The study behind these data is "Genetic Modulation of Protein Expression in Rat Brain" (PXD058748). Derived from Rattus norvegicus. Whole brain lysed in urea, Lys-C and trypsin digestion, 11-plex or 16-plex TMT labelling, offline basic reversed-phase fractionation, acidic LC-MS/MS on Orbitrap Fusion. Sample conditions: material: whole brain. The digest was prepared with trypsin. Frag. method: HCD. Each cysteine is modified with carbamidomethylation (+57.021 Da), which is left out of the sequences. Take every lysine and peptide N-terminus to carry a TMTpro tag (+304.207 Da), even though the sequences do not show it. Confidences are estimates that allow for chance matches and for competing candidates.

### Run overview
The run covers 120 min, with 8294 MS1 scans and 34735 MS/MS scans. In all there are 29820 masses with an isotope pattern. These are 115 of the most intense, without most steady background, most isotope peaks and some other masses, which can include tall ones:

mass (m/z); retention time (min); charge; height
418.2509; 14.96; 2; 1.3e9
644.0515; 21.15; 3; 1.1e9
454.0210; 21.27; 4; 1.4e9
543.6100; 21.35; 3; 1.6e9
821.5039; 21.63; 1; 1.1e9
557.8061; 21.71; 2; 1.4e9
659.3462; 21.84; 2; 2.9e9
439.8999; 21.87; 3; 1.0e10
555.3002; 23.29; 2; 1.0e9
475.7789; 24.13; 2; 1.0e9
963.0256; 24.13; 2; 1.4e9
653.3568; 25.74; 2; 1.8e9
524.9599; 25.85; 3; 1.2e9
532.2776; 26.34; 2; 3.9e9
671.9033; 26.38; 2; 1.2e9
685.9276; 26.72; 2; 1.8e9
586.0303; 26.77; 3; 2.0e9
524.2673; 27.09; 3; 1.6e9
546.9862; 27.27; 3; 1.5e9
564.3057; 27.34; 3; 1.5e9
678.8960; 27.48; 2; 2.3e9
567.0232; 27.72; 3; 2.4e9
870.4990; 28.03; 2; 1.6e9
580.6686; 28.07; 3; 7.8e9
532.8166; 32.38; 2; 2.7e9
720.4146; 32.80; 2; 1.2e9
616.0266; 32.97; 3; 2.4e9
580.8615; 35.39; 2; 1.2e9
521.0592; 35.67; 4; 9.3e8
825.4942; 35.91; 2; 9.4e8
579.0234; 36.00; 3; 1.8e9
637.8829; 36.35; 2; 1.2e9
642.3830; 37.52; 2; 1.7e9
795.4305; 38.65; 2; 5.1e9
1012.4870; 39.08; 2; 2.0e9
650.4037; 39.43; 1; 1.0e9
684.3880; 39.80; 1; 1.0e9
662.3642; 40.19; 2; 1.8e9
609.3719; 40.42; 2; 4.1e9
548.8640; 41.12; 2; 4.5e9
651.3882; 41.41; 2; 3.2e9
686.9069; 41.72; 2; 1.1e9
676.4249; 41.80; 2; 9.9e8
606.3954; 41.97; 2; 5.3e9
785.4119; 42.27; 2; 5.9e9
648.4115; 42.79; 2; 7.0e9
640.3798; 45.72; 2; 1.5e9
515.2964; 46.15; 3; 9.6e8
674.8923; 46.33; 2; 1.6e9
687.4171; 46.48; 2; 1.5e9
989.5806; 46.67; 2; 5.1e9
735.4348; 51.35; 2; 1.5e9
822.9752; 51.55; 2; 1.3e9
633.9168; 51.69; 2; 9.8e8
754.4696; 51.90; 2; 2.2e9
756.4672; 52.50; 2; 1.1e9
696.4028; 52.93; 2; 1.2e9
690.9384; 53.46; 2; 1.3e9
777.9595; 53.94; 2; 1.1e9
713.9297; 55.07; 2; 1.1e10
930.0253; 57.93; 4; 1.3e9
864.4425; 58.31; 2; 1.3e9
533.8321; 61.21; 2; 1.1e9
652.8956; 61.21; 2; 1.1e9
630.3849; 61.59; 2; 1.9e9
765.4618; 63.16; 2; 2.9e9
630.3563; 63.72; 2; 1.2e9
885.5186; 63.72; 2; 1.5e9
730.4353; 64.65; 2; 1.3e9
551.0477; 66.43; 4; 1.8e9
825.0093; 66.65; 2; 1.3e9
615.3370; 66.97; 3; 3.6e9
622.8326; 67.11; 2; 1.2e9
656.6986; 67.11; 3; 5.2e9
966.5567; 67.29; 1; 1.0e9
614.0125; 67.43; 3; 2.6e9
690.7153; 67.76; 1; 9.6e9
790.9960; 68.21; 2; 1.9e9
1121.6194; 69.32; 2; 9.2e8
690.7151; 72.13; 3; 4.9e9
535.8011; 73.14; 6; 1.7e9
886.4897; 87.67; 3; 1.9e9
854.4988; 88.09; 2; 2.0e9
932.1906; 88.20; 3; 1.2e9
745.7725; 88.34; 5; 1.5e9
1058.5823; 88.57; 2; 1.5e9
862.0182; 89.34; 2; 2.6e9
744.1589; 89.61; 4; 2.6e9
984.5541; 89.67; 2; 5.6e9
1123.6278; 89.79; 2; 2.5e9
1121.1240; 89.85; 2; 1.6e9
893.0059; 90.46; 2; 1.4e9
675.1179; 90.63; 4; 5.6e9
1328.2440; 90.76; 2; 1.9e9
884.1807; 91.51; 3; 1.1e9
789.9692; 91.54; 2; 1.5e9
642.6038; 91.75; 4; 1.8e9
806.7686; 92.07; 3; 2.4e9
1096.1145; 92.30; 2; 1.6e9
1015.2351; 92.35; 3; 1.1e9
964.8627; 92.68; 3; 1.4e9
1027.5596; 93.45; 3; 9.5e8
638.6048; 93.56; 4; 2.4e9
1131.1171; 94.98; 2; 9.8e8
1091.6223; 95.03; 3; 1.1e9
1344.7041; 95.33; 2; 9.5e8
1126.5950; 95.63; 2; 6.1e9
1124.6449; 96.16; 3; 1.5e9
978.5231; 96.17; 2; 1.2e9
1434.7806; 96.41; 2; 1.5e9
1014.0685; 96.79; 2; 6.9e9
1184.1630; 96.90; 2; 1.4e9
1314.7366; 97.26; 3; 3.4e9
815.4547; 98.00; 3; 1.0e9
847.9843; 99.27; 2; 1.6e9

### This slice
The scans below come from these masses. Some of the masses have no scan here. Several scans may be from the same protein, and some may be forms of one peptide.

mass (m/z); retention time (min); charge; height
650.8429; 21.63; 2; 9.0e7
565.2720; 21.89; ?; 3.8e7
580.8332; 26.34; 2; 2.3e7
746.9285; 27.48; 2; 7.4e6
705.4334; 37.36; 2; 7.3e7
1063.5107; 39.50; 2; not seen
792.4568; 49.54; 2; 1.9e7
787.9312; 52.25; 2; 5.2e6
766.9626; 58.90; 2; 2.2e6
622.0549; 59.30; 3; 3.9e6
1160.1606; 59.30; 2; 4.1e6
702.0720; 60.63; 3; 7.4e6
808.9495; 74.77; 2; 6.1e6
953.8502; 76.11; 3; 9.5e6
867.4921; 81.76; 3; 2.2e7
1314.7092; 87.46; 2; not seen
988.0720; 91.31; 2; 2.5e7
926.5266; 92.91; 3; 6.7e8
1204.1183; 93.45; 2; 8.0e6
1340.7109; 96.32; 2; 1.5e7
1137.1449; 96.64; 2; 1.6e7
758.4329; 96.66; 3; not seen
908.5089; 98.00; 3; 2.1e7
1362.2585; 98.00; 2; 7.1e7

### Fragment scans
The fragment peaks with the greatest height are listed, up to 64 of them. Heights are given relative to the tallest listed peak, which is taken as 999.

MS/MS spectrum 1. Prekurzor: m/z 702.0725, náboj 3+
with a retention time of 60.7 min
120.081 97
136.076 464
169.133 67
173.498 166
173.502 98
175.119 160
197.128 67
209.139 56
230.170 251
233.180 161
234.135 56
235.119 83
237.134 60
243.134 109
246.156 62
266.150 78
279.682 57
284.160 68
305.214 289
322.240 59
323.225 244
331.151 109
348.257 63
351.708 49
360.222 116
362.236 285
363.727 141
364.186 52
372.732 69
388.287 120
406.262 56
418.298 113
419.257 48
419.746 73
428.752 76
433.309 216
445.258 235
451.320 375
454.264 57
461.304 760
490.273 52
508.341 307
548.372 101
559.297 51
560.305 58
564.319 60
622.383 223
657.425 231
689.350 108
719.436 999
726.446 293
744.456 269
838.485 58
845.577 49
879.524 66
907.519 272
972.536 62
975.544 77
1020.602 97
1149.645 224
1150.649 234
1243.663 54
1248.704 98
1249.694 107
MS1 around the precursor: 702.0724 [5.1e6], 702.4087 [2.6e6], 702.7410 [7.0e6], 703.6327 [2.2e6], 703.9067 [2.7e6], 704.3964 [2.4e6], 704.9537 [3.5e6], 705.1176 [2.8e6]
Proposed sequence: GVPVSYLEVHPNGK
Posterior probability: 99%
Source protein: Jouberin (Ahi1, Q6DTM3)
Assigned peaks: 451.320 y1+, 508.341 y2+, 622.383 y3+, 719.436 y4+, 360.222 y4++, 428.752 y5++, 362.236 b1+, 461.304 b2+, 657.425 b4+, 744.456 b5+, 907.519 b6+, 1020.602 b7+, 1149.645 b8+, 1248.704 b9+, 351.708 y4-NH3++, 726.446 b5-H2O+, 433.309 a2+, 879.524 a6+, 169.133 int VP-CO, 197.128 int VP, 209.139 int VH-CO, 235.119 int HP, 237.134 int VH, 243.134 int LE, 266.150 int PVS-H2O, 284.160 int PVS, 364.186 int SYL, 560.305 int PVSYL, 689.350 int PVSYLE, 136.076 immonium Y, 305.214 whole tag, 1150.649 b8+ 13C

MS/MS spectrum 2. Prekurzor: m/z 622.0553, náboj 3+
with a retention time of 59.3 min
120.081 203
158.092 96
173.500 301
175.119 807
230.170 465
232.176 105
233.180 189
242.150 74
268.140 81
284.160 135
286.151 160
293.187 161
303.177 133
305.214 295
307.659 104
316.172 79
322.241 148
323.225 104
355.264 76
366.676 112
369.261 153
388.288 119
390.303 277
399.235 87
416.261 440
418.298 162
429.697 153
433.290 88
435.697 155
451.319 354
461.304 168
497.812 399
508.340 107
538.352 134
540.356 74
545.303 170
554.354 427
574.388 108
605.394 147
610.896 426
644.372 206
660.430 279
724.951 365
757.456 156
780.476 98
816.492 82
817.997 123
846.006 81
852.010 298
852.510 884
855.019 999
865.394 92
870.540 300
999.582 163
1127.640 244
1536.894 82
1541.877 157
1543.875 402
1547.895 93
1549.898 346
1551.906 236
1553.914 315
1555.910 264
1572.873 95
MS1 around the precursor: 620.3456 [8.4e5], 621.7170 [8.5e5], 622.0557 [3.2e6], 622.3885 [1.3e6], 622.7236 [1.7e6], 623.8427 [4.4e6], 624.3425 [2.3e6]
Proposed sequence: KQELLVEIQR
Posterior probability: 99%
Source protein: Cytohesin-2 (Cyth2, P63035)
Assigned peaks: 175.119 y1+, 303.177 y2+, 416.261 y3+, 545.303 y4+, 644.372 y5+, 757.456 y6+, 870.540 y7+, 999.582 y8+, 1127.640 y9+, 369.261 b1++, 433.290 b2++, 497.812 b3++, 554.354 b4++, 610.896 b5++, 660.430 b6++, 724.951 b7++, 158.092 y1-NH3+, 286.151 y2-NH3+, 399.235 y3-NH3+, 305.214 whole tag

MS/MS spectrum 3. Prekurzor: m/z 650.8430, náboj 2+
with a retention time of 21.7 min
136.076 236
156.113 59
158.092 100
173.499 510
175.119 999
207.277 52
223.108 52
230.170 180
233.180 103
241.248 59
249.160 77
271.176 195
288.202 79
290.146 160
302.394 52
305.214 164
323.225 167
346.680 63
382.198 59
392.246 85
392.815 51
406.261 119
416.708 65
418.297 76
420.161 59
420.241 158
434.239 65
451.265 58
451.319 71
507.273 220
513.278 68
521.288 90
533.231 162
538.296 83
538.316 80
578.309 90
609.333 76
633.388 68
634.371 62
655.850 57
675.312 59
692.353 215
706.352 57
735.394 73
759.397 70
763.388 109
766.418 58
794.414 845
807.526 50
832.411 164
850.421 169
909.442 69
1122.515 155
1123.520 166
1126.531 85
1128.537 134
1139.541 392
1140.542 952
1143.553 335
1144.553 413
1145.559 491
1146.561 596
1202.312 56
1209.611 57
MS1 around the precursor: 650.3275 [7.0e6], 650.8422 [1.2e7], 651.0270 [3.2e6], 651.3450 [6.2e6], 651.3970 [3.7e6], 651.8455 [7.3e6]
Proposed sequence: SDANASYLR
Posterior probability: 99%
Source protein: Ankyrin-3 (Ank3, O70511)
Assigned peaks: 175.119 y1+, 288.202 y2+, 451.265 y3+, 538.296 y4+, 609.333 y5+, 794.414 y7+, 909.442 y8+, 392.246 b1+, 507.273 b2+, 578.309 b3+, 692.353 b4+, 763.388 b5+, 850.421 b6+, 158.092 y1-NH3+, 271.176 y2-NH3+, 434.239 y3-NH3+, 706.352 y6-NH3+, 832.411 b6-H2O+, 735.394 a5+, 136.076 immonium Y, 305.214 whole tag

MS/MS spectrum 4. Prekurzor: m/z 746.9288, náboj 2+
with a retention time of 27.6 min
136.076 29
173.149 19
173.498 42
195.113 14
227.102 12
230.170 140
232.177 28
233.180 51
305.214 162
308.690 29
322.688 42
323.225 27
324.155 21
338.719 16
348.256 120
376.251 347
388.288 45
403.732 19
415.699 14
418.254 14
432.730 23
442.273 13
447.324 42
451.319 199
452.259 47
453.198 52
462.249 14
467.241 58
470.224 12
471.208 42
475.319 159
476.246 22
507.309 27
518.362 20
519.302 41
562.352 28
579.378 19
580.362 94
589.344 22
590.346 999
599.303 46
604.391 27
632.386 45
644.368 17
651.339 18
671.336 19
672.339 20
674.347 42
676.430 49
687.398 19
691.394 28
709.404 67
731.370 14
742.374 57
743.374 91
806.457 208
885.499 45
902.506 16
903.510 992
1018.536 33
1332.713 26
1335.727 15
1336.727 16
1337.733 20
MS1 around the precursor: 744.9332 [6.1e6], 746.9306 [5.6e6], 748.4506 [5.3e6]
Proposed sequence: AVDPPEEK
Posterior probability: 99%
Source protein: a variant or close relative of Ankyrin-3 (Ank3, O70511)
Assigned peaks: 451.319 y1+, 580.362 y2+, 709.404 y3+, 806.457 y4+, 403.732 y4++, 903.510 y5+, 452.259 y5++, 1018.536 y6+, 376.251 b1+, 475.319 b2+, 590.346 b3+, 687.398 b4+, 691.394 y3-H2O+, 885.499 y5-H2O+, 348.256 a1+, 447.324 a2+, 562.352 a3+, 195.113 int PP, 227.102 int PE, 324.155 int PPE, 453.198 int PPEE, 305.214 whole tag

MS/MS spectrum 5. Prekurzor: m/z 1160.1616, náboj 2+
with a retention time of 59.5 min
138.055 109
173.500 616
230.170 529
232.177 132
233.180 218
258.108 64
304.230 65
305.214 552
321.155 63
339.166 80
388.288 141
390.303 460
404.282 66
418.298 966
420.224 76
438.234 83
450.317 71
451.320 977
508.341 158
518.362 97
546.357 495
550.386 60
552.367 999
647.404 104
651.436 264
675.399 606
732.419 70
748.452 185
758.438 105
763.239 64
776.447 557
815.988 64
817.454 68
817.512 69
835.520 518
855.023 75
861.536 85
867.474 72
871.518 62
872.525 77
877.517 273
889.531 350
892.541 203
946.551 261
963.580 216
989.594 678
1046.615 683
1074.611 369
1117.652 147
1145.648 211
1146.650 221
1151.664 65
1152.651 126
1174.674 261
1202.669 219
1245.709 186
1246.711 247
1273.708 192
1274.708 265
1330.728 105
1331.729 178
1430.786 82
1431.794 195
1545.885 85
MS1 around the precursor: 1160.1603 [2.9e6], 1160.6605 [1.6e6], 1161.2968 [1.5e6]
Proposed sequence: LQETLGQAGAGPGPSVTK
Posterior probability: 99%
Source protein: Tyrosine-protein phosphatase non-receptor type 23 (Ptpn23, O88902)
Assigned peaks: 451.320 y1+, 552.367 y2+, 651.436 y3+, 835.520 y5+, 892.541 y6+, 989.594 y7+, 1046.615 y8+, 1117.652 y9+, 1174.674 y10+, 1245.709 y11+, 1430.786 y13+, 418.298 b1+, 546.357 b2+, 675.399 b3+, 776.447 b4+, 889.531 b5+, 946.551 b6+, 1074.611 b7+, 1145.648 b8+, 1202.669 b9+, 1273.708 b10+, 1330.728 b11+, 817.512 y5-H2O+, 758.438 b4-H2O+, 871.518 b5-H2O+, 390.303 a1+, 518.362 a2+, 647.404 a3+, 748.452 a4+, 861.536 a5+, 258.108 int QE, 339.166 int PGPS, 438.234 int PGPSV, 305.214 whole tag, 1146.650 b8+ 13C, 1246.711 y11+ 13C, 1274.708 b10+ 13C

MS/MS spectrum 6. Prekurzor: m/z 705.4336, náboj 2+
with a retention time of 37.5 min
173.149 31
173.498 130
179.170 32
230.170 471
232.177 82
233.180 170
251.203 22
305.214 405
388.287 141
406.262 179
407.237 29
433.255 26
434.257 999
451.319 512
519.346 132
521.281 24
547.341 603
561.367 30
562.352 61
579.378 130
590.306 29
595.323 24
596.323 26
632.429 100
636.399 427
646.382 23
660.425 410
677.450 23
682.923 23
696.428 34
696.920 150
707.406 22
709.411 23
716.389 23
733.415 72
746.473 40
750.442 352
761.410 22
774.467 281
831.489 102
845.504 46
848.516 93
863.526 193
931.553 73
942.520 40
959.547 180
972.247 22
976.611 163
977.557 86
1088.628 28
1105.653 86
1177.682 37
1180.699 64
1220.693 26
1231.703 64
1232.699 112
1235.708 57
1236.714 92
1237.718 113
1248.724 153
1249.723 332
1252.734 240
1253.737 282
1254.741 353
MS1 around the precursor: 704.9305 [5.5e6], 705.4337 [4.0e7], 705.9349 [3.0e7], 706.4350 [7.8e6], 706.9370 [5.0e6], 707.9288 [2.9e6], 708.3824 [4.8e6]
Proposed sequence: ELLNGQK
Posterior probability: 99%
Source protein: Glycerol-3-phosphate dehydrogenase [NAD(+)] (Gpd1l, D3ZAP9)
Assigned peaks: 451.319 y1+, 579.378 y2+, 636.399 y3+, 750.442 y4+, 863.526 y5+, 976.611 y6+, 434.257 b1+, 547.341 b2+, 660.425 b3+, 774.467 b4+, 831.489 b5+, 959.547 b6+, 561.367 y2-H2O+, 562.352 y2-NH3+, 733.415 y4-NH3+, 942.520 b6-NH3+, 406.262 a1+, 519.346 a2+, 632.429 a3+, 746.473 a4+, 931.553 a6+, 696.428 prec-H2O++, 696.920 prec-NH3++, 305.214 whole tag

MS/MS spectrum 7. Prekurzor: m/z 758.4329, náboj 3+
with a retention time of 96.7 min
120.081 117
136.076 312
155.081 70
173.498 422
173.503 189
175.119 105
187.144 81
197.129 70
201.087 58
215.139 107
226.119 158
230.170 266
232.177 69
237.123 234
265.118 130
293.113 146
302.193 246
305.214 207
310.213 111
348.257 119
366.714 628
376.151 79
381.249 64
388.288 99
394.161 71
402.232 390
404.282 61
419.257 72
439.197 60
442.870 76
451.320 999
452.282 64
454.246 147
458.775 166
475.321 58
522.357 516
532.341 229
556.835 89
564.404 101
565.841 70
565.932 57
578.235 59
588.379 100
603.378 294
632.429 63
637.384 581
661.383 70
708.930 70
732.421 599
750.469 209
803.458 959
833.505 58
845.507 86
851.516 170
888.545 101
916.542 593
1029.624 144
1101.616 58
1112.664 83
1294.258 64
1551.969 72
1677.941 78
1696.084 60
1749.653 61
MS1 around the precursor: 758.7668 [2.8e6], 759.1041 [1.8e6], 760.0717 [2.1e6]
Proposed sequence: NLAEALLTYETLDAK
Posterior probability: 99%
Source protein: ATP-dependent zinc metalloprotease YME1L1 (Yme1l1, Q925S8)
Assigned peaks: 451.320 y1+, 522.357 y2+, 637.384 y3+, 750.469 y4+, 851.516 y5+, 419.257 b1+, 532.341 b2+, 603.378 b3+, 732.421 b4+, 803.458 b5+, 916.542 b6+, 1029.624 b7+, 833.505 y5-H2O+, 1112.664 b8-H2O+, 888.545 a6+, 187.144 int LT-CO, 197.129 int LT-H2O, 201.087 int AE, 215.139 int LT, 237.123 int TY-CO, 265.118 int TY, 293.113 int YE, 376.151 int TYE-H2O, 394.161 int TYE, 136.076 immonium Y, 305.214 whole tag

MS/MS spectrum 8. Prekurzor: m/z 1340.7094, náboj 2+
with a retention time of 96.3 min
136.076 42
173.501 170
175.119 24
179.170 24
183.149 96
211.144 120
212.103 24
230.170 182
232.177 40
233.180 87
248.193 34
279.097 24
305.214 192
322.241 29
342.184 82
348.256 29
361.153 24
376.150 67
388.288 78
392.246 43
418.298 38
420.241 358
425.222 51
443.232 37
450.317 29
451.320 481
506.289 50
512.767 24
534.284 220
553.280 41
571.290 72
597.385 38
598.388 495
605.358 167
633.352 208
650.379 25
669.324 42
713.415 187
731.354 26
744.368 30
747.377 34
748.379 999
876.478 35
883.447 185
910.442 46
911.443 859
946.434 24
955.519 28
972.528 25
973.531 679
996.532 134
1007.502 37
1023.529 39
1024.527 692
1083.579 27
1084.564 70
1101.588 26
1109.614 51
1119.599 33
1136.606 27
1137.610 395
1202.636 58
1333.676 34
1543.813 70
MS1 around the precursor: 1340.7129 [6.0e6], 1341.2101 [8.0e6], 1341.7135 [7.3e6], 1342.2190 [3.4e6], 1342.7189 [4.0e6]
Proposed sequence: DNVDYILPIMTQPYDFK
Posterior probability: 99%
Source protein: Jouberin (Ahi1, Q6DTM3)
Assigned peaks: 451.320 y1+, 598.388 y2+, 713.415 y3+, 876.478 y4+, 973.531 y5+, 1101.588 y6+, 1202.636 y7+, 1333.676 y8+, 1543.813 y10+, 420.241 b1+, 534.284 b2+, 633.352 b3+, 748.379 b4+, 911.443 b5+, 1024.527 b6+, 1137.610 b7+, 955.519 y5-H2O+, 1083.579 y6-H2O+, 1084.564 y6-NH3+, 731.354 b4-NH3+, 1007.502 b6-NH3+, 1119.599 b7-H2O+, 392.246 a1+, 506.289 a2+, 605.358 a3+, 883.447 a5+, 996.532 a6+, 1109.614 a7+, 183.149 int LP-CO, 211.144 int LP, 279.097 int DY, 342.184 int PIM, 361.153 int MTQ, 376.150 int PYD, 443.232 int PIMT, 571.290 int PIMTQ, 136.076 immonium Y, 305.214 whole tag

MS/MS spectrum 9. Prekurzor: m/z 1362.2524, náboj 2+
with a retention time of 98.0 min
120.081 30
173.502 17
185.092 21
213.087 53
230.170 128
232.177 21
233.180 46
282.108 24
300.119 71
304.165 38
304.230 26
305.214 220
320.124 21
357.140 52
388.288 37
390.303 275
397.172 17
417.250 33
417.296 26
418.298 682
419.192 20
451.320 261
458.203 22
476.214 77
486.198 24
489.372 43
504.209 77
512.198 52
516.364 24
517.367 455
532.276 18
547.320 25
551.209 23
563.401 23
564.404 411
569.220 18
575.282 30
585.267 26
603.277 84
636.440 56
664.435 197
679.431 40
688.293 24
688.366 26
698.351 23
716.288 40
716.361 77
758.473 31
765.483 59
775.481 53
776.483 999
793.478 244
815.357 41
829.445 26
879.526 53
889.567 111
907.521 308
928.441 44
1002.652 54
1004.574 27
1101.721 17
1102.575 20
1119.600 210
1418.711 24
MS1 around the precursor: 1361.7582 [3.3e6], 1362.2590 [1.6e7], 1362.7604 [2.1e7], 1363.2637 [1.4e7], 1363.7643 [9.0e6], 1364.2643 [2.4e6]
Proposed sequence: IVFENPDPSDGFVLIPDLK
Posterior probability: 90%
Source protein: m7GpppX diphosphatase (Dcps, Q8K4F7)
Assigned peaks: 451.320 y1+, 564.404 y2+, 679.431 y3+, 776.483 y4+, 889.567 y5+, 1002.652 y6+, 1101.721 y7+, 418.298 b1+, 517.367 b2+, 664.435 b3+, 793.478 b4+, 907.521 b5+, 1004.574 b6+, 1119.600 b7+, 1418.711 b10+, 758.473 y4-H2O+, 1102.575 b7-NH3+, 390.303 a1+, 489.372 a2+, 636.440 a3+, 765.483 a4+, 879.526 a5+, 185.092 int PS, 213.087 int PD, 282.108 int DPS-H2O, 300.119 int DPS, 304.165 int GFV, 320.124 int DGF, 357.140 int PSDG, 397.172 int PDPS, 417.250 int GFVL, 419.192 int DGFV, 504.209 int PSDGF, 512.198 int PDPSD, 569.220 int PDPSDG, 603.277 int PSDGFV, 120.081 immonium F, 305.214 whole tag

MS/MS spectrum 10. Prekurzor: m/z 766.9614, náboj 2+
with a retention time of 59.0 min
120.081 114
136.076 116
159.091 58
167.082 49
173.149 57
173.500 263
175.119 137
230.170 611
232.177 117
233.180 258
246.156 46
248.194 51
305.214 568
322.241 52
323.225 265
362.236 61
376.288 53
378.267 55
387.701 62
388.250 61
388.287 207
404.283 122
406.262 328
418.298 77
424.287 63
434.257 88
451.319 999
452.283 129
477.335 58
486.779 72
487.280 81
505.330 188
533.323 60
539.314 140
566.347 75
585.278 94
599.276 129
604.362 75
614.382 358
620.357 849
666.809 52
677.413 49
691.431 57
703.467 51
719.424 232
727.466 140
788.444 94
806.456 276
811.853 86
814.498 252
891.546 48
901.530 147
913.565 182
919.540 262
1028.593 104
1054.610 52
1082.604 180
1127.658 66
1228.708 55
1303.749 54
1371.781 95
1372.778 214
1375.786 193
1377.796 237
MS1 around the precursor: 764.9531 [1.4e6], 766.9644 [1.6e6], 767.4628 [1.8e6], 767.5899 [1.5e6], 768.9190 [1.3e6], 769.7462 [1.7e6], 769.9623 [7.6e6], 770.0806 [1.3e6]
Proposed sequence: TVDVSLYK
Posterior probability: 99%
Source protein: Glutamate receptor-interacting protein 2 (Grip2, Q9WTW1)
Assigned peaks: 451.319 y1+, 614.382 y2+, 727.466 y3+, 814.498 y4+, 913.565 y5+, 1028.593 y6+, 1127.658 y7+, 406.262 b1+, 505.330 b2+, 620.357 b3+, 719.424 b4+, 806.456 b5+, 919.540 b6+, 1082.604 b7+, 788.444 b5-H2O+, 901.530 b6-H2O+, 378.267 a1+, 477.335 a2+, 691.431 a4+, 891.546 a6+, 1054.610 a7+, 136.076 immonium Y, 305.214 whole tag

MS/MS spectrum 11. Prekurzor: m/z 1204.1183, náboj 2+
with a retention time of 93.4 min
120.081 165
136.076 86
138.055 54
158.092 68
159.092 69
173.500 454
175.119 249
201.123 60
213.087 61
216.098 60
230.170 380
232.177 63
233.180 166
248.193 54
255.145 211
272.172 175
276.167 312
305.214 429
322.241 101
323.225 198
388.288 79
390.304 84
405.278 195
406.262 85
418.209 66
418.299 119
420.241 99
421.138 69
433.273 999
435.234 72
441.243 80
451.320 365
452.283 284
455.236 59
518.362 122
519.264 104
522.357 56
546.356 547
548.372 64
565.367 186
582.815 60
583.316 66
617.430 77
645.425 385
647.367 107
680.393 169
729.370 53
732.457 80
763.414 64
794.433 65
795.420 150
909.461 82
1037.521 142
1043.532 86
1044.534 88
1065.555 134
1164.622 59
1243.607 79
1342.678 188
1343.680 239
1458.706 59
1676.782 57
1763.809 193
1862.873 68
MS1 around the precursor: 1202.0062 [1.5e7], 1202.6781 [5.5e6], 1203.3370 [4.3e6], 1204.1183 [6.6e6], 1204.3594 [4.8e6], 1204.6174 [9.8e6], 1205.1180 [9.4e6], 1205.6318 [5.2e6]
Proposed sequence: QLVSSMDVAETNVFFYPR
Posterior probability: 99%
Source protein: SEC24 homolog C, COPII coat complex component (Sec24c, A0A0G2K626)
Assigned peaks: 175.119 y1+, 272.172 y2+, 435.234 y3+, 729.370 y5+, 1043.532 y8+, 1243.607 y10+, 1342.678 y11+, 433.273 b1+, 546.356 b2+, 645.425 b3+, 732.457 b4+, 1065.555 b7+, 1164.622 b8+, 158.092 y1-NH3+, 255.145 y2-NH3+, 418.209 y3-NH3+, 405.278 a1+, 518.362 a2+, 617.430 a3+, 216.098 int TN, 421.138 int SSMD, 120.081 immonium F, 136.076 immonium Y, 305.214 whole tag, 1044.534 y8+ 13C, 1343.680 y11+ 13C

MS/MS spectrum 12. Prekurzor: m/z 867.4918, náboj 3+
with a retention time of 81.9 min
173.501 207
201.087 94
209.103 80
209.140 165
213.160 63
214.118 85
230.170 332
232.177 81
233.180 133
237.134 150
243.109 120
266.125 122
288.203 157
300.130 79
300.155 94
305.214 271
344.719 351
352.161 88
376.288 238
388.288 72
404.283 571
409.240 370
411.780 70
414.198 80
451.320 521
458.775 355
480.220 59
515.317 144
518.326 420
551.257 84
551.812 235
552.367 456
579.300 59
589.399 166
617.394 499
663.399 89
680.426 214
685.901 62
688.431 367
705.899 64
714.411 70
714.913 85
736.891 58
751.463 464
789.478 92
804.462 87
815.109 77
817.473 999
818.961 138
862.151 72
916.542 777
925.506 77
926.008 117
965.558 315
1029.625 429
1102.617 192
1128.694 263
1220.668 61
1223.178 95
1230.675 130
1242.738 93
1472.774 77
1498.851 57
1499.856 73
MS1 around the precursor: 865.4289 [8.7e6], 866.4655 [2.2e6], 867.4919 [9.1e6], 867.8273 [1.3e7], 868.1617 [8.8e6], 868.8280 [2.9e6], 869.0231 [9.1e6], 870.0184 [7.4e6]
Proposed sequence: VNVAEVLVNQGAHVDAQTK
Posterior probability: 99%
Source protein: Ankyrin-3 (Ank3, O70511)
Assigned peaks: 451.320 y1+, 552.367 y2+, 680.426 y3+, 751.463 y4+, 965.558 y6+, 1102.617 y7+, 551.812 y7++, 1230.675 y9+, 1472.774 y11+, 736.891 y11++, 404.283 b1+, 518.326 b2+, 617.394 b3+, 688.431 b4+, 817.473 b5+, 916.542 b6+, 1029.625 b7+, 1128.694 b8+, 1242.738 b9+, 1498.851 b12+, 925.506 b15++, 663.399 y3-NH3+, 376.288 a1+, 589.399 a3+, 789.478 a5+, 201.087 int AE, 209.103 int AH, 209.140 int HV-CO, 213.160 int VL, 214.118 int NV, 237.134 int HV, 243.109 int NQ, 266.125 int GAH, 300.130 int NQG, 300.155 int VAE, 352.161 int HVD, 414.198 int NVAE, 305.214 whole tag, 926.008 b15++ 13C, 1499.856 b12+ 13C

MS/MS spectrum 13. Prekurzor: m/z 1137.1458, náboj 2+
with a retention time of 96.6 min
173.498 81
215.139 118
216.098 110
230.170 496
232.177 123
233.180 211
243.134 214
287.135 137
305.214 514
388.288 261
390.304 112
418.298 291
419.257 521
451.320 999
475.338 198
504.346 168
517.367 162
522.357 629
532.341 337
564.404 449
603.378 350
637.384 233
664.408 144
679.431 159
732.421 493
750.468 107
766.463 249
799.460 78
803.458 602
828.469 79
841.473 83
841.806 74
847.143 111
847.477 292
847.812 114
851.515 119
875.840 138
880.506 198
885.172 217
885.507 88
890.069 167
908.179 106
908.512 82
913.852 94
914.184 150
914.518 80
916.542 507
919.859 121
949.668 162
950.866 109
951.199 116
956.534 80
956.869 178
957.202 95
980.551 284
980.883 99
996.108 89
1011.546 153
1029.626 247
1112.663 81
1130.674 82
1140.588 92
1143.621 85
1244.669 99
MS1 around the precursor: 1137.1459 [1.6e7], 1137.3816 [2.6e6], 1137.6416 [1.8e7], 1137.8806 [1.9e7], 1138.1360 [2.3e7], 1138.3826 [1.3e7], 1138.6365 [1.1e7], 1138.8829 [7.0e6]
Same neutral mass as scan 7, in a different charge state and at about the same time. Shared peaks include scan 7's b5+, b6+, b7+, y1+, y2+, y3+, y4+ and y5+.
Proposed sequence: NLAEALLTYETLDAK
Posterior probability: 99%
Source protein: ATP-dependent zinc metalloprotease YME1L1 (Yme1l1, Q925S8)
Assigned peaks: 451.320 y1+, 522.357 y2+, 637.384 y3+, 750.468 y4+, 851.515 y5+, 980.551 y6+, 1143.621 y7+, 1244.669 y8+, 419.257 b1+, 532.341 b2+, 603.378 b3+, 732.421 b4+, 803.458 b5+, 916.542 b6+, 1029.626 b7+, 1130.674 b8+, 1112.663 b8-H2O+, 504.346 a2+, 215.139 int LT, 305.214 whole tag

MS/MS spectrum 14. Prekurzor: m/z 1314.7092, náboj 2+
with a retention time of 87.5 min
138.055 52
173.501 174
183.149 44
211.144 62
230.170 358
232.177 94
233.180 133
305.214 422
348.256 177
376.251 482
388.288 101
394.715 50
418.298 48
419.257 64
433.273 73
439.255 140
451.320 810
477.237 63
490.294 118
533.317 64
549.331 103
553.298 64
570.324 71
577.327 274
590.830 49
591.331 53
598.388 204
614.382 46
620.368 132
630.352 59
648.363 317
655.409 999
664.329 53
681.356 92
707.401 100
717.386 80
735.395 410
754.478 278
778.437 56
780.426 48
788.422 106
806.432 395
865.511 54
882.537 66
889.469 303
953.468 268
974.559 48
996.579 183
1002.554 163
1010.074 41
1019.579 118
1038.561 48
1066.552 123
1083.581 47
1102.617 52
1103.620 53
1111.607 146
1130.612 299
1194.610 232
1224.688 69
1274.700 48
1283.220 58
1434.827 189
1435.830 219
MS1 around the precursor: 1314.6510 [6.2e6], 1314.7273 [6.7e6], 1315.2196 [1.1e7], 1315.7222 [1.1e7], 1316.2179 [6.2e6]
Proposed sequence: AGGSASAM[Oxidation]LQPLLDNQVGFK
Posterior probability: 90%
Source protein: Proteasome subunit beta type-1 (Psmb1, P18421)
Assigned peaks: 451.320 y1+, 598.388 y2+, 655.409 y3+, 754.478 y4+, 882.537 y5+, 996.579 y6+, 1111.607 y7+, 1224.688 y8+, 1434.827 y10+, 376.251 b1+, 433.273 b2+, 490.294 b3+, 577.327 b4+, 648.363 b5+, 735.395 b6+, 806.432 b7+, 953.468 b8+, 1066.552 b9+, 1194.610 b10+, 865.511 y5-NH3+, 630.352 b5-H2O+, 717.386 b6-H2O+, 788.422 b7-H2O+, 889.469 b8-CH4SO+, 1002.554 b9-CH4SO+, 1130.612 b10-CH4SO+, 348.256 a1+, 549.331 a4+, 620.368 a5+, 707.401 a6+, 778.437 a7+, 1038.561 a9+, 183.149 int PL-CO, 211.144 int PL, 439.255 int PLLD, 553.298 int PLLDN, 681.356 int PLLDNQ, 305.214 whole tag, 1435.830 y10+ 13C

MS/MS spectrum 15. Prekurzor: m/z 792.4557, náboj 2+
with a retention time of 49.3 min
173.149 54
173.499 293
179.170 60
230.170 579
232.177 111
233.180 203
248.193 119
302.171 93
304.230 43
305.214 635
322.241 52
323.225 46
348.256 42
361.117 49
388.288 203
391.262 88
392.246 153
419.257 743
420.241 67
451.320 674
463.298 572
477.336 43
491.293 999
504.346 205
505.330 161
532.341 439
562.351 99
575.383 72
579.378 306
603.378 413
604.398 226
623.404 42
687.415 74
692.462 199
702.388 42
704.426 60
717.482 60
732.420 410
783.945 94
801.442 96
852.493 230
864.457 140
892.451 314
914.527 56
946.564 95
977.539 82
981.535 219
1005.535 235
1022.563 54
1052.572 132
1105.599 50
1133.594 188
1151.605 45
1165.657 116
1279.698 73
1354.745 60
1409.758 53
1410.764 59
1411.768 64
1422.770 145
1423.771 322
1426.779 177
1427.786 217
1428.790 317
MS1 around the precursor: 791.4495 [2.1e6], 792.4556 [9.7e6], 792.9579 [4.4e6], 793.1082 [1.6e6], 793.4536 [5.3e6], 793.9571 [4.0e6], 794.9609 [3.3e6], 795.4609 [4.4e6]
Proposed sequence: NLAECLQK
Posterior probability: 99%
Source protein: Large ribosomal subunit protein mL62 (Mrpl58, A0A8I6GEF9)
Assigned peaks: 451.320 y1+, 579.378 y2+, 692.462 y3+, 852.493 y4+, 981.535 y5+, 1052.572 y6+, 1165.657 y7+, 419.257 b1+, 532.341 b2+, 603.378 b3+, 732.420 b4+, 892.451 b5+, 1005.535 b6+, 1133.594 b7+, 562.351 y2-NH3+, 391.262 a1+, 504.346 a2+, 575.383 a3+, 704.426 a4+, 864.457 a5+, 977.539 a6+, 1105.599 a7+, 783.945 prec-NH3++, 361.117 int AEC, 305.214 whole tag

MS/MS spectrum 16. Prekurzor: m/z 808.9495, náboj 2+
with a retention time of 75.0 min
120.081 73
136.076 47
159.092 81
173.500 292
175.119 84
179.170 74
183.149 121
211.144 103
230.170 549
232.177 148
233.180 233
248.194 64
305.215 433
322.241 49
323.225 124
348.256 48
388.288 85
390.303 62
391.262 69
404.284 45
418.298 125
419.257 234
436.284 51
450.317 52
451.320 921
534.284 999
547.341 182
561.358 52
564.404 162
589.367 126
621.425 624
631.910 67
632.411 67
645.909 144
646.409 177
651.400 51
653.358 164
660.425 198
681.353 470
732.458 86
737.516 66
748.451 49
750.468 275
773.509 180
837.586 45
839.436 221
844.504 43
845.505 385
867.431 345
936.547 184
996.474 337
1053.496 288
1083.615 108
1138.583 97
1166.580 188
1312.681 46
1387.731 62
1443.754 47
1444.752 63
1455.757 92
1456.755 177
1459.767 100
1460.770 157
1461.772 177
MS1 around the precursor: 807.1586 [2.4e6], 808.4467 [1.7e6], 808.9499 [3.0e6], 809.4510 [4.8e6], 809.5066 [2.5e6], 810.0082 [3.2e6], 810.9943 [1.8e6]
Proposed sequence: NDFWEGIK
Posterior probability: 99%
Source protein: WD repeat-containing protein 44 (Wdr44, Q9R037)
Assigned peaks: 451.320 y1+, 564.404 y2+, 621.425 y3+, 750.468 y4+, 936.547 y5+, 1083.615 y6+, 419.257 b1+, 534.284 b2+, 681.353 b3+, 867.431 b4+, 996.474 b5+, 1053.496 b6+, 1166.580 b7+, 732.458 y4-H2O+, 391.262 a1+, 653.358 a3+, 839.436 a4+, 1138.583 a7+, 120.081 immonium F, 159.092 immonium W, 305.215 whole tag

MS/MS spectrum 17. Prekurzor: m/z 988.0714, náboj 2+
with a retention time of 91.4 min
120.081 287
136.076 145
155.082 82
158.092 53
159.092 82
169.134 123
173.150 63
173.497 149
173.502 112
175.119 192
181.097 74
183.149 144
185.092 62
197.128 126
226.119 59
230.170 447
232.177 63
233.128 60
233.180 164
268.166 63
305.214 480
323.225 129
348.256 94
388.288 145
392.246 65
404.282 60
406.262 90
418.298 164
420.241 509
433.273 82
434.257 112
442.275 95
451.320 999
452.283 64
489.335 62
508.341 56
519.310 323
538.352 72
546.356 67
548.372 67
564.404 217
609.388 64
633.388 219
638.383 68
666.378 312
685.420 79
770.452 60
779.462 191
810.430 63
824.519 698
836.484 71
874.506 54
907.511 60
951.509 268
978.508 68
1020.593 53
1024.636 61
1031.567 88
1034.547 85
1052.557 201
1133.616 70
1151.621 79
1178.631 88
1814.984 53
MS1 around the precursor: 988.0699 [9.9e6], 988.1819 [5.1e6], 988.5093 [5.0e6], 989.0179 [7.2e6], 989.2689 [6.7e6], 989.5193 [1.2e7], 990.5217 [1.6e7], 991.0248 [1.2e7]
Proposed sequence: DVFLGDTVPYIK
Posterior probability: 99%
Source protein: PDZ domain-containing protein 8 (Pdzd8, D3ZXY2)
Assigned peaks: 451.320 y1+, 564.404 y2+, 824.519 y4+, 1024.636 y6+, 420.241 b1+, 519.310 b2+, 666.378 b3+, 779.462 b4+, 836.484 b5+, 951.509 b6+, 1052.557 b7+, 1151.621 b8+, 1034.547 b7-H2O+, 1133.616 b8-H2O+, 392.246 a1+, 638.383 a3+, 169.134 int VP-CO, 197.128 int VP, 120.081 immonium F, 136.076 immonium Y, 305.214 whole tag

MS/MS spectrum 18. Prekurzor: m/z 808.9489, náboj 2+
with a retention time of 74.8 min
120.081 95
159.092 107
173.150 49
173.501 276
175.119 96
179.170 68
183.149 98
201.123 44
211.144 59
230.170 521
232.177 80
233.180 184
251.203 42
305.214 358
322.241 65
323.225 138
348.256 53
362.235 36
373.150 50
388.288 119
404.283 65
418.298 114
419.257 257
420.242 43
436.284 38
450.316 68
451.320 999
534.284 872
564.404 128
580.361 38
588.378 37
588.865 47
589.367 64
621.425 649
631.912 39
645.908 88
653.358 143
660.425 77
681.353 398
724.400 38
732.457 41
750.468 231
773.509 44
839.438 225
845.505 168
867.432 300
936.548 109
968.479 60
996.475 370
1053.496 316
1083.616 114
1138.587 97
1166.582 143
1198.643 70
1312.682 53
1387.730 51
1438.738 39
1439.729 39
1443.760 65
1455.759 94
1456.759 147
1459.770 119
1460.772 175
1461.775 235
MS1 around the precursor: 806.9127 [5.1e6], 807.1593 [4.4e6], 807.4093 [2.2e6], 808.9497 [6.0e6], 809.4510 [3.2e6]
Same precursor as scan 16 and at about the same time. The peaks in common include scan 16's b6+, b7+, y1+, y2+, y3+, y4+, y5+ and y6+.
Proposed sequence: NDFWEGIK
Posterior probability: 99%
Source protein: WD repeat-containing protein 44 (Wdr44, Q9R037)
Assigned peaks: 451.320 y1+, 564.404 y2+, 621.425 y3+, 750.468 y4+, 936.548 y5+, 1083.616 y6+, 1198.643 y7+, 419.257 b1+, 534.284 b2+, 681.353 b3+, 867.432 b4+, 996.475 b5+, 1053.496 b6+, 1166.582 b7+, 732.457 y4-H2O+, 653.358 a3+, 839.438 a4+, 968.479 a5+, 1138.587 a7+, 373.150 int WEG, 120.081 immonium F, 159.092 immonium W, 305.214 whole tag

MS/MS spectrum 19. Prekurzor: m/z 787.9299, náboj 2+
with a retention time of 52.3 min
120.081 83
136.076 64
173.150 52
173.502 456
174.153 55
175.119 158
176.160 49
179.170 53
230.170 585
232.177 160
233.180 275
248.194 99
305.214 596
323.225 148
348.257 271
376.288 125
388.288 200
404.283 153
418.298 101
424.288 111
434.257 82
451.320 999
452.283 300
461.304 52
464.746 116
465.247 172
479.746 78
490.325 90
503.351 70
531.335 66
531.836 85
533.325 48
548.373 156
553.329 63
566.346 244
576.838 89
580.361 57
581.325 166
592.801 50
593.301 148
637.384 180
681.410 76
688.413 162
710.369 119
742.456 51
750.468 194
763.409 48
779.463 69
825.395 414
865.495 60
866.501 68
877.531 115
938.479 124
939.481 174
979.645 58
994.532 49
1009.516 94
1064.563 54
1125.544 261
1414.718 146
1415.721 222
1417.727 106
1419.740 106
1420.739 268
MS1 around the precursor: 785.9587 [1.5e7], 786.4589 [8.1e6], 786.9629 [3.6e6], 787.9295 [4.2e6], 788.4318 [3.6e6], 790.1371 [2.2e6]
Proposed sequence: EFEDIADK
Posterior probability: 45%
Other contenders: EFEDIDAK (prob. 30%); another sequence or form (prob. 25%)
These differ by one swap of neighbours.
Assigned peaks (top candidate): 451.320 y1+, 566.346 y2+, 637.384 y3+, 750.468 y4+, 865.495 y5+, 994.532 y6+, 434.257 b1+, 581.325 b2+, 710.369 b3+, 825.395 b4+, 938.479 b5+, 1009.516 b6+, 553.329 a2+, 120.081 immonium F, 305.214 whole tag

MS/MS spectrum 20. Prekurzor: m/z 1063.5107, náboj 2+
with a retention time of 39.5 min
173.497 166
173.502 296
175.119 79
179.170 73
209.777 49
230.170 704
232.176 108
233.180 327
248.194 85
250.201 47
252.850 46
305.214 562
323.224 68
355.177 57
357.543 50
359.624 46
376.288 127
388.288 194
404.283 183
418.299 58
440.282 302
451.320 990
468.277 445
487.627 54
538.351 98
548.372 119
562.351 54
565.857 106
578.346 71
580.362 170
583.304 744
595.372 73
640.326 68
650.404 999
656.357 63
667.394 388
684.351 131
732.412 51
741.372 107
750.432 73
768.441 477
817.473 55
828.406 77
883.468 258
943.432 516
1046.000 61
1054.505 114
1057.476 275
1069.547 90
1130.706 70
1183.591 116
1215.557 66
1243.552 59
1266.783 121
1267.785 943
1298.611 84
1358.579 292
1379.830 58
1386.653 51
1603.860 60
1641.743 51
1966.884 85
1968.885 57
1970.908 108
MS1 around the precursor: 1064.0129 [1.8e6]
Proposed sequence: YDTGSDNWDTSEK
Posterior probability: 99%
Source protein: Type II inositol 1,4,5-trisphosphate 5-phosphatase (Inpp5b, D4A2N2)
Assigned peaks: 451.320 y1+, 580.362 y2+, 667.394 y3+, 768.441 y4+, 883.468 y5+, 1069.547 y6+, 1183.591 y7+, 1298.611 y8+, 468.277 b1+, 583.304 b2+, 684.351 b3+, 741.372 b4+, 828.406 b5+, 943.432 b6+, 1057.476 b7+, 1243.552 b8+, 1358.579 b9+, 562.351 y2-H2O+, 750.432 y4-H2O+, 440.282 a1+, 656.357 a3+, 1215.557 a8+, 1054.505 prec-H2O++, 305.214 whole tag

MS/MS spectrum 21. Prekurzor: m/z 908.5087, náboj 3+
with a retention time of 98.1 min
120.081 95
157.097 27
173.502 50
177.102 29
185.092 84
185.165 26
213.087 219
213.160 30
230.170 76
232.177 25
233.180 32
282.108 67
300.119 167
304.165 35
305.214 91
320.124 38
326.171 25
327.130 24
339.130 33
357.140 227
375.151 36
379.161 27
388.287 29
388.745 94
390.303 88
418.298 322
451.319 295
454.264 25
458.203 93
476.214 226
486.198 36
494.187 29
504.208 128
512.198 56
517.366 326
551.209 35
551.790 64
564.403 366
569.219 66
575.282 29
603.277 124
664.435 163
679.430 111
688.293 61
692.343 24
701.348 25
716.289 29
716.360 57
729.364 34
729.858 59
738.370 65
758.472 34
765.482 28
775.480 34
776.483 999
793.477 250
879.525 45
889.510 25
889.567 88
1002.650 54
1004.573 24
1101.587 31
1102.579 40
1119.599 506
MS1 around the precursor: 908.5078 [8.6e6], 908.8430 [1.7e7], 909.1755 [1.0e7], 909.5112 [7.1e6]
The same neutral mass as scan 9, at another charge and at about the same time. The peaks in common include that scan's b6+, b7+, y1+, y2+, y3+, y4+, y5+ and y6+.
Proposed sequence: IVFENPDPSDGFVLIPDLK
Posterior probability: 99%
Source protein: m7GpppX diphosphatase (Dcps, Q8K4F7)
Assigned peaks: 451.319 y1+, 564.403 y2+, 679.430 y3+, 776.483 y4+, 388.745 y4++, 889.567 y5+, 1002.650 y6+, 418.298 b1+, 517.366 b2+, 664.435 b3+, 793.477 b4+, 1004.573 b6+, 1119.599 b7+, 758.472 y4-H2O+, 889.510 b5-H2O+, 1101.587 b7-H2O+, 1102.579 b7-NH3+, 390.303 a1+, 765.482 a4+, 157.097 int PS-CO, 185.092 int PS, 185.165 int VL-CO, 213.087 int PD, 213.160 int VL, 282.108 int DPS-H2O, 300.119 int DPS, 304.165 int GFV, 320.124 int DGF, 326.171 int IPD, 327.130 int NPD, 357.140 int PSDG, 504.208 int PSDGF, 512.198 int PDPSD, 569.219 int PDPSDG, 603.277 int PSDGFV, 120.081 immonium F, 305.214 whole tag

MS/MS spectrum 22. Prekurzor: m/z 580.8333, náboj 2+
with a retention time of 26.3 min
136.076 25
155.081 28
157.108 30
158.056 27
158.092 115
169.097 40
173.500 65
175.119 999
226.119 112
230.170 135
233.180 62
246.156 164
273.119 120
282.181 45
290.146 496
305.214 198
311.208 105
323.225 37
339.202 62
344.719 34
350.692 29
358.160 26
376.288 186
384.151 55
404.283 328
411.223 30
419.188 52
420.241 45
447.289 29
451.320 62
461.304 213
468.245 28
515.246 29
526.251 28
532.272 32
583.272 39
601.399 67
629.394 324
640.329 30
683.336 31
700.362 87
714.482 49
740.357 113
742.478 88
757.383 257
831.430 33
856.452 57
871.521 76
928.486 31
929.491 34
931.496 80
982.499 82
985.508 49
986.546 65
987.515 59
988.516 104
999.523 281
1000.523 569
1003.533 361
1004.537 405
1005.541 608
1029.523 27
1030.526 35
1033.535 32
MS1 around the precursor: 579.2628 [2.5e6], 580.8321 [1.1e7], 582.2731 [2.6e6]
Proposed sequence: VGPAIEDR
Posterior probability: 99%
Source protein: A-kinase anchor protein 1, mitochondrial (Akap1, O88884)
Assigned peaks: 175.119 y1+, 290.146 y2+, 419.188 y3+, 532.272 y4+, 700.362 y6+, 757.383 y7+, 404.283 b1+, 461.304 b2+, 629.394 b4+, 742.478 b5+, 871.521 b6+, 986.546 b7+, 157.108 y1-H2O+, 158.092 y1-NH3+, 273.119 y2-NH3+, 515.246 y4-NH3+, 683.336 y6-NH3+, 740.357 y7-NH3+, 376.288 a1+, 601.399 a4+, 714.482 a5+, 155.081 int GP, 169.097 int PA, 226.119 int GPA, 282.181 int PAI, 339.202 int GPAI, 358.160 int IED, 411.223 int PAIE, 526.251 int PAIED, 305.214 whole tag

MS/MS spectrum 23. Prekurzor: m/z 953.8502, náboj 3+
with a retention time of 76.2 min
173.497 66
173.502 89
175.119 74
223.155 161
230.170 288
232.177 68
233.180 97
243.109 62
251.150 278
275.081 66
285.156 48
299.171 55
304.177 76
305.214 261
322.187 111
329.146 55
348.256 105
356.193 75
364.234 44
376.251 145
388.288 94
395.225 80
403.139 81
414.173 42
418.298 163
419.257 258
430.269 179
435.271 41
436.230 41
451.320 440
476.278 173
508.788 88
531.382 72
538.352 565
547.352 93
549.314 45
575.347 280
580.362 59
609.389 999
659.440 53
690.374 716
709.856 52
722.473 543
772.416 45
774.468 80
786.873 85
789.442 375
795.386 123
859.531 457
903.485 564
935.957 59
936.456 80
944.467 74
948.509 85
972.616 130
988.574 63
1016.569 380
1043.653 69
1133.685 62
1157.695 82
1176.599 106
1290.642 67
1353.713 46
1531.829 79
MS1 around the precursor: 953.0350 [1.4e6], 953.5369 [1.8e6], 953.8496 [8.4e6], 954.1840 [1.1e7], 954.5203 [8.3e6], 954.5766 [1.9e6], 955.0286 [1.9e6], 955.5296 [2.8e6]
Proposed sequence: NGVDVNICNQNGLNALHLASK
Posterior probability: 99%
Source protein: Ankyrin-3 (Ank3, O70511)
Assigned peaks: 451.320 y1+, 538.352 y2+, 609.389 y3+, 722.473 y4+, 859.531 y5+, 430.269 y5++, 972.616 y6+, 1043.653 y7+, 1157.695 y8+, 419.257 b1+, 476.278 b2+, 575.347 b3+, 690.374 b4+, 789.442 b5+, 903.485 b6+, 1016.569 b7+, 1176.599 b8+, 1290.642 b9+, 772.416 b5-NH3+, 547.352 a3+, 988.574 a7+, 223.155 int LH-CO, 243.109 int NQ, 251.150 int LH, 275.081 int CN, 285.156 int NGL, 299.171 int LNA, 322.187 int ALH, 329.146 int DVN, 356.193 int GLNA, 364.234 int LHL, 403.139 int CNQ, 414.173 int NQNG, 435.271 int ALHL, 436.230 int NALH, 305.214 whole tag

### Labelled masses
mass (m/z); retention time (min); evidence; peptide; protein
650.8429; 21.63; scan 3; SDANASYLR; Ank3
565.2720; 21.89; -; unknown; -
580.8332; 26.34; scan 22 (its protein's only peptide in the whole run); VGPAIEDR; Akap1 (rests on one peptide)
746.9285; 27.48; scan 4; AVDPPEEK; a variant or close relative of Ank3
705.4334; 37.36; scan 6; ELLNGQK; Gpd1l
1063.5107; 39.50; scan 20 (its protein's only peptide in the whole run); YDTGSDNWDTSEK; Inpp5b (rests on one peptide)
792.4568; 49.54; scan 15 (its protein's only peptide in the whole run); NLAECLQK; Mrpl58 (rests on one peptide)
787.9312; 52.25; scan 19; EFEDIADK (only a guess); -
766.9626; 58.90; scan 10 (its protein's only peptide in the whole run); TVDVSLYK; Grip2 (rests on one peptide)
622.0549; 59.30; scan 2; KQELLVEIQR; Cyth2
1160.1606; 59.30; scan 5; LQETLGQAGAGPGPSVTK; Ptpn23
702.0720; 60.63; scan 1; GVPVSYLEVHPNGK; Ahi1
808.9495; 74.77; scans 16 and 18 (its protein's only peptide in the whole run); NDFWEGIK; Wdr44 (rests on one peptide)
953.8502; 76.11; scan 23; NGVDVNICNQNGLNALHLASK; Ank3
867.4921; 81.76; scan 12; VNVAEVLVNQGAHVDAQTK; Ank3
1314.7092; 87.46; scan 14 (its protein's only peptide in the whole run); AGGSASAM[Oxidation]LQPLLDNQVGFK; Psmb1 (rests on one peptide)
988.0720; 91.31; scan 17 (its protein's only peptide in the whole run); DVFLGDTVPYIK; Pdzd8 (rests on one peptide)
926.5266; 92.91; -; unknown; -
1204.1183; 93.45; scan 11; QLVSSMDVAETNVFFYPR; Sec24c
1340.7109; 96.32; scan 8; DNVDYILPIMTQPYDFK; Ahi1
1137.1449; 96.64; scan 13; NLAEALLTYETLDAK; Yme1l1
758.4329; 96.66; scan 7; NLAEALLTYETLDAK; Yme1l1
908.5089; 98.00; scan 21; IVFENPDPSDGFVLIPDLK; Dcps
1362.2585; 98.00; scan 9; IVFENPDPSDGFVLIPDLK; Dcps

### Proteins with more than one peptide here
- Scans 1 and 8: 2 peptides of Jouberin (Ahi1, Q6DTM3). These scans cover residues 246-262 and 651-664 of its 1047 residues.
- Scans 3, 4, 12 and 23: 4 peptides of Ankyrin-3 (Ank3, O70511) or of its close relatives.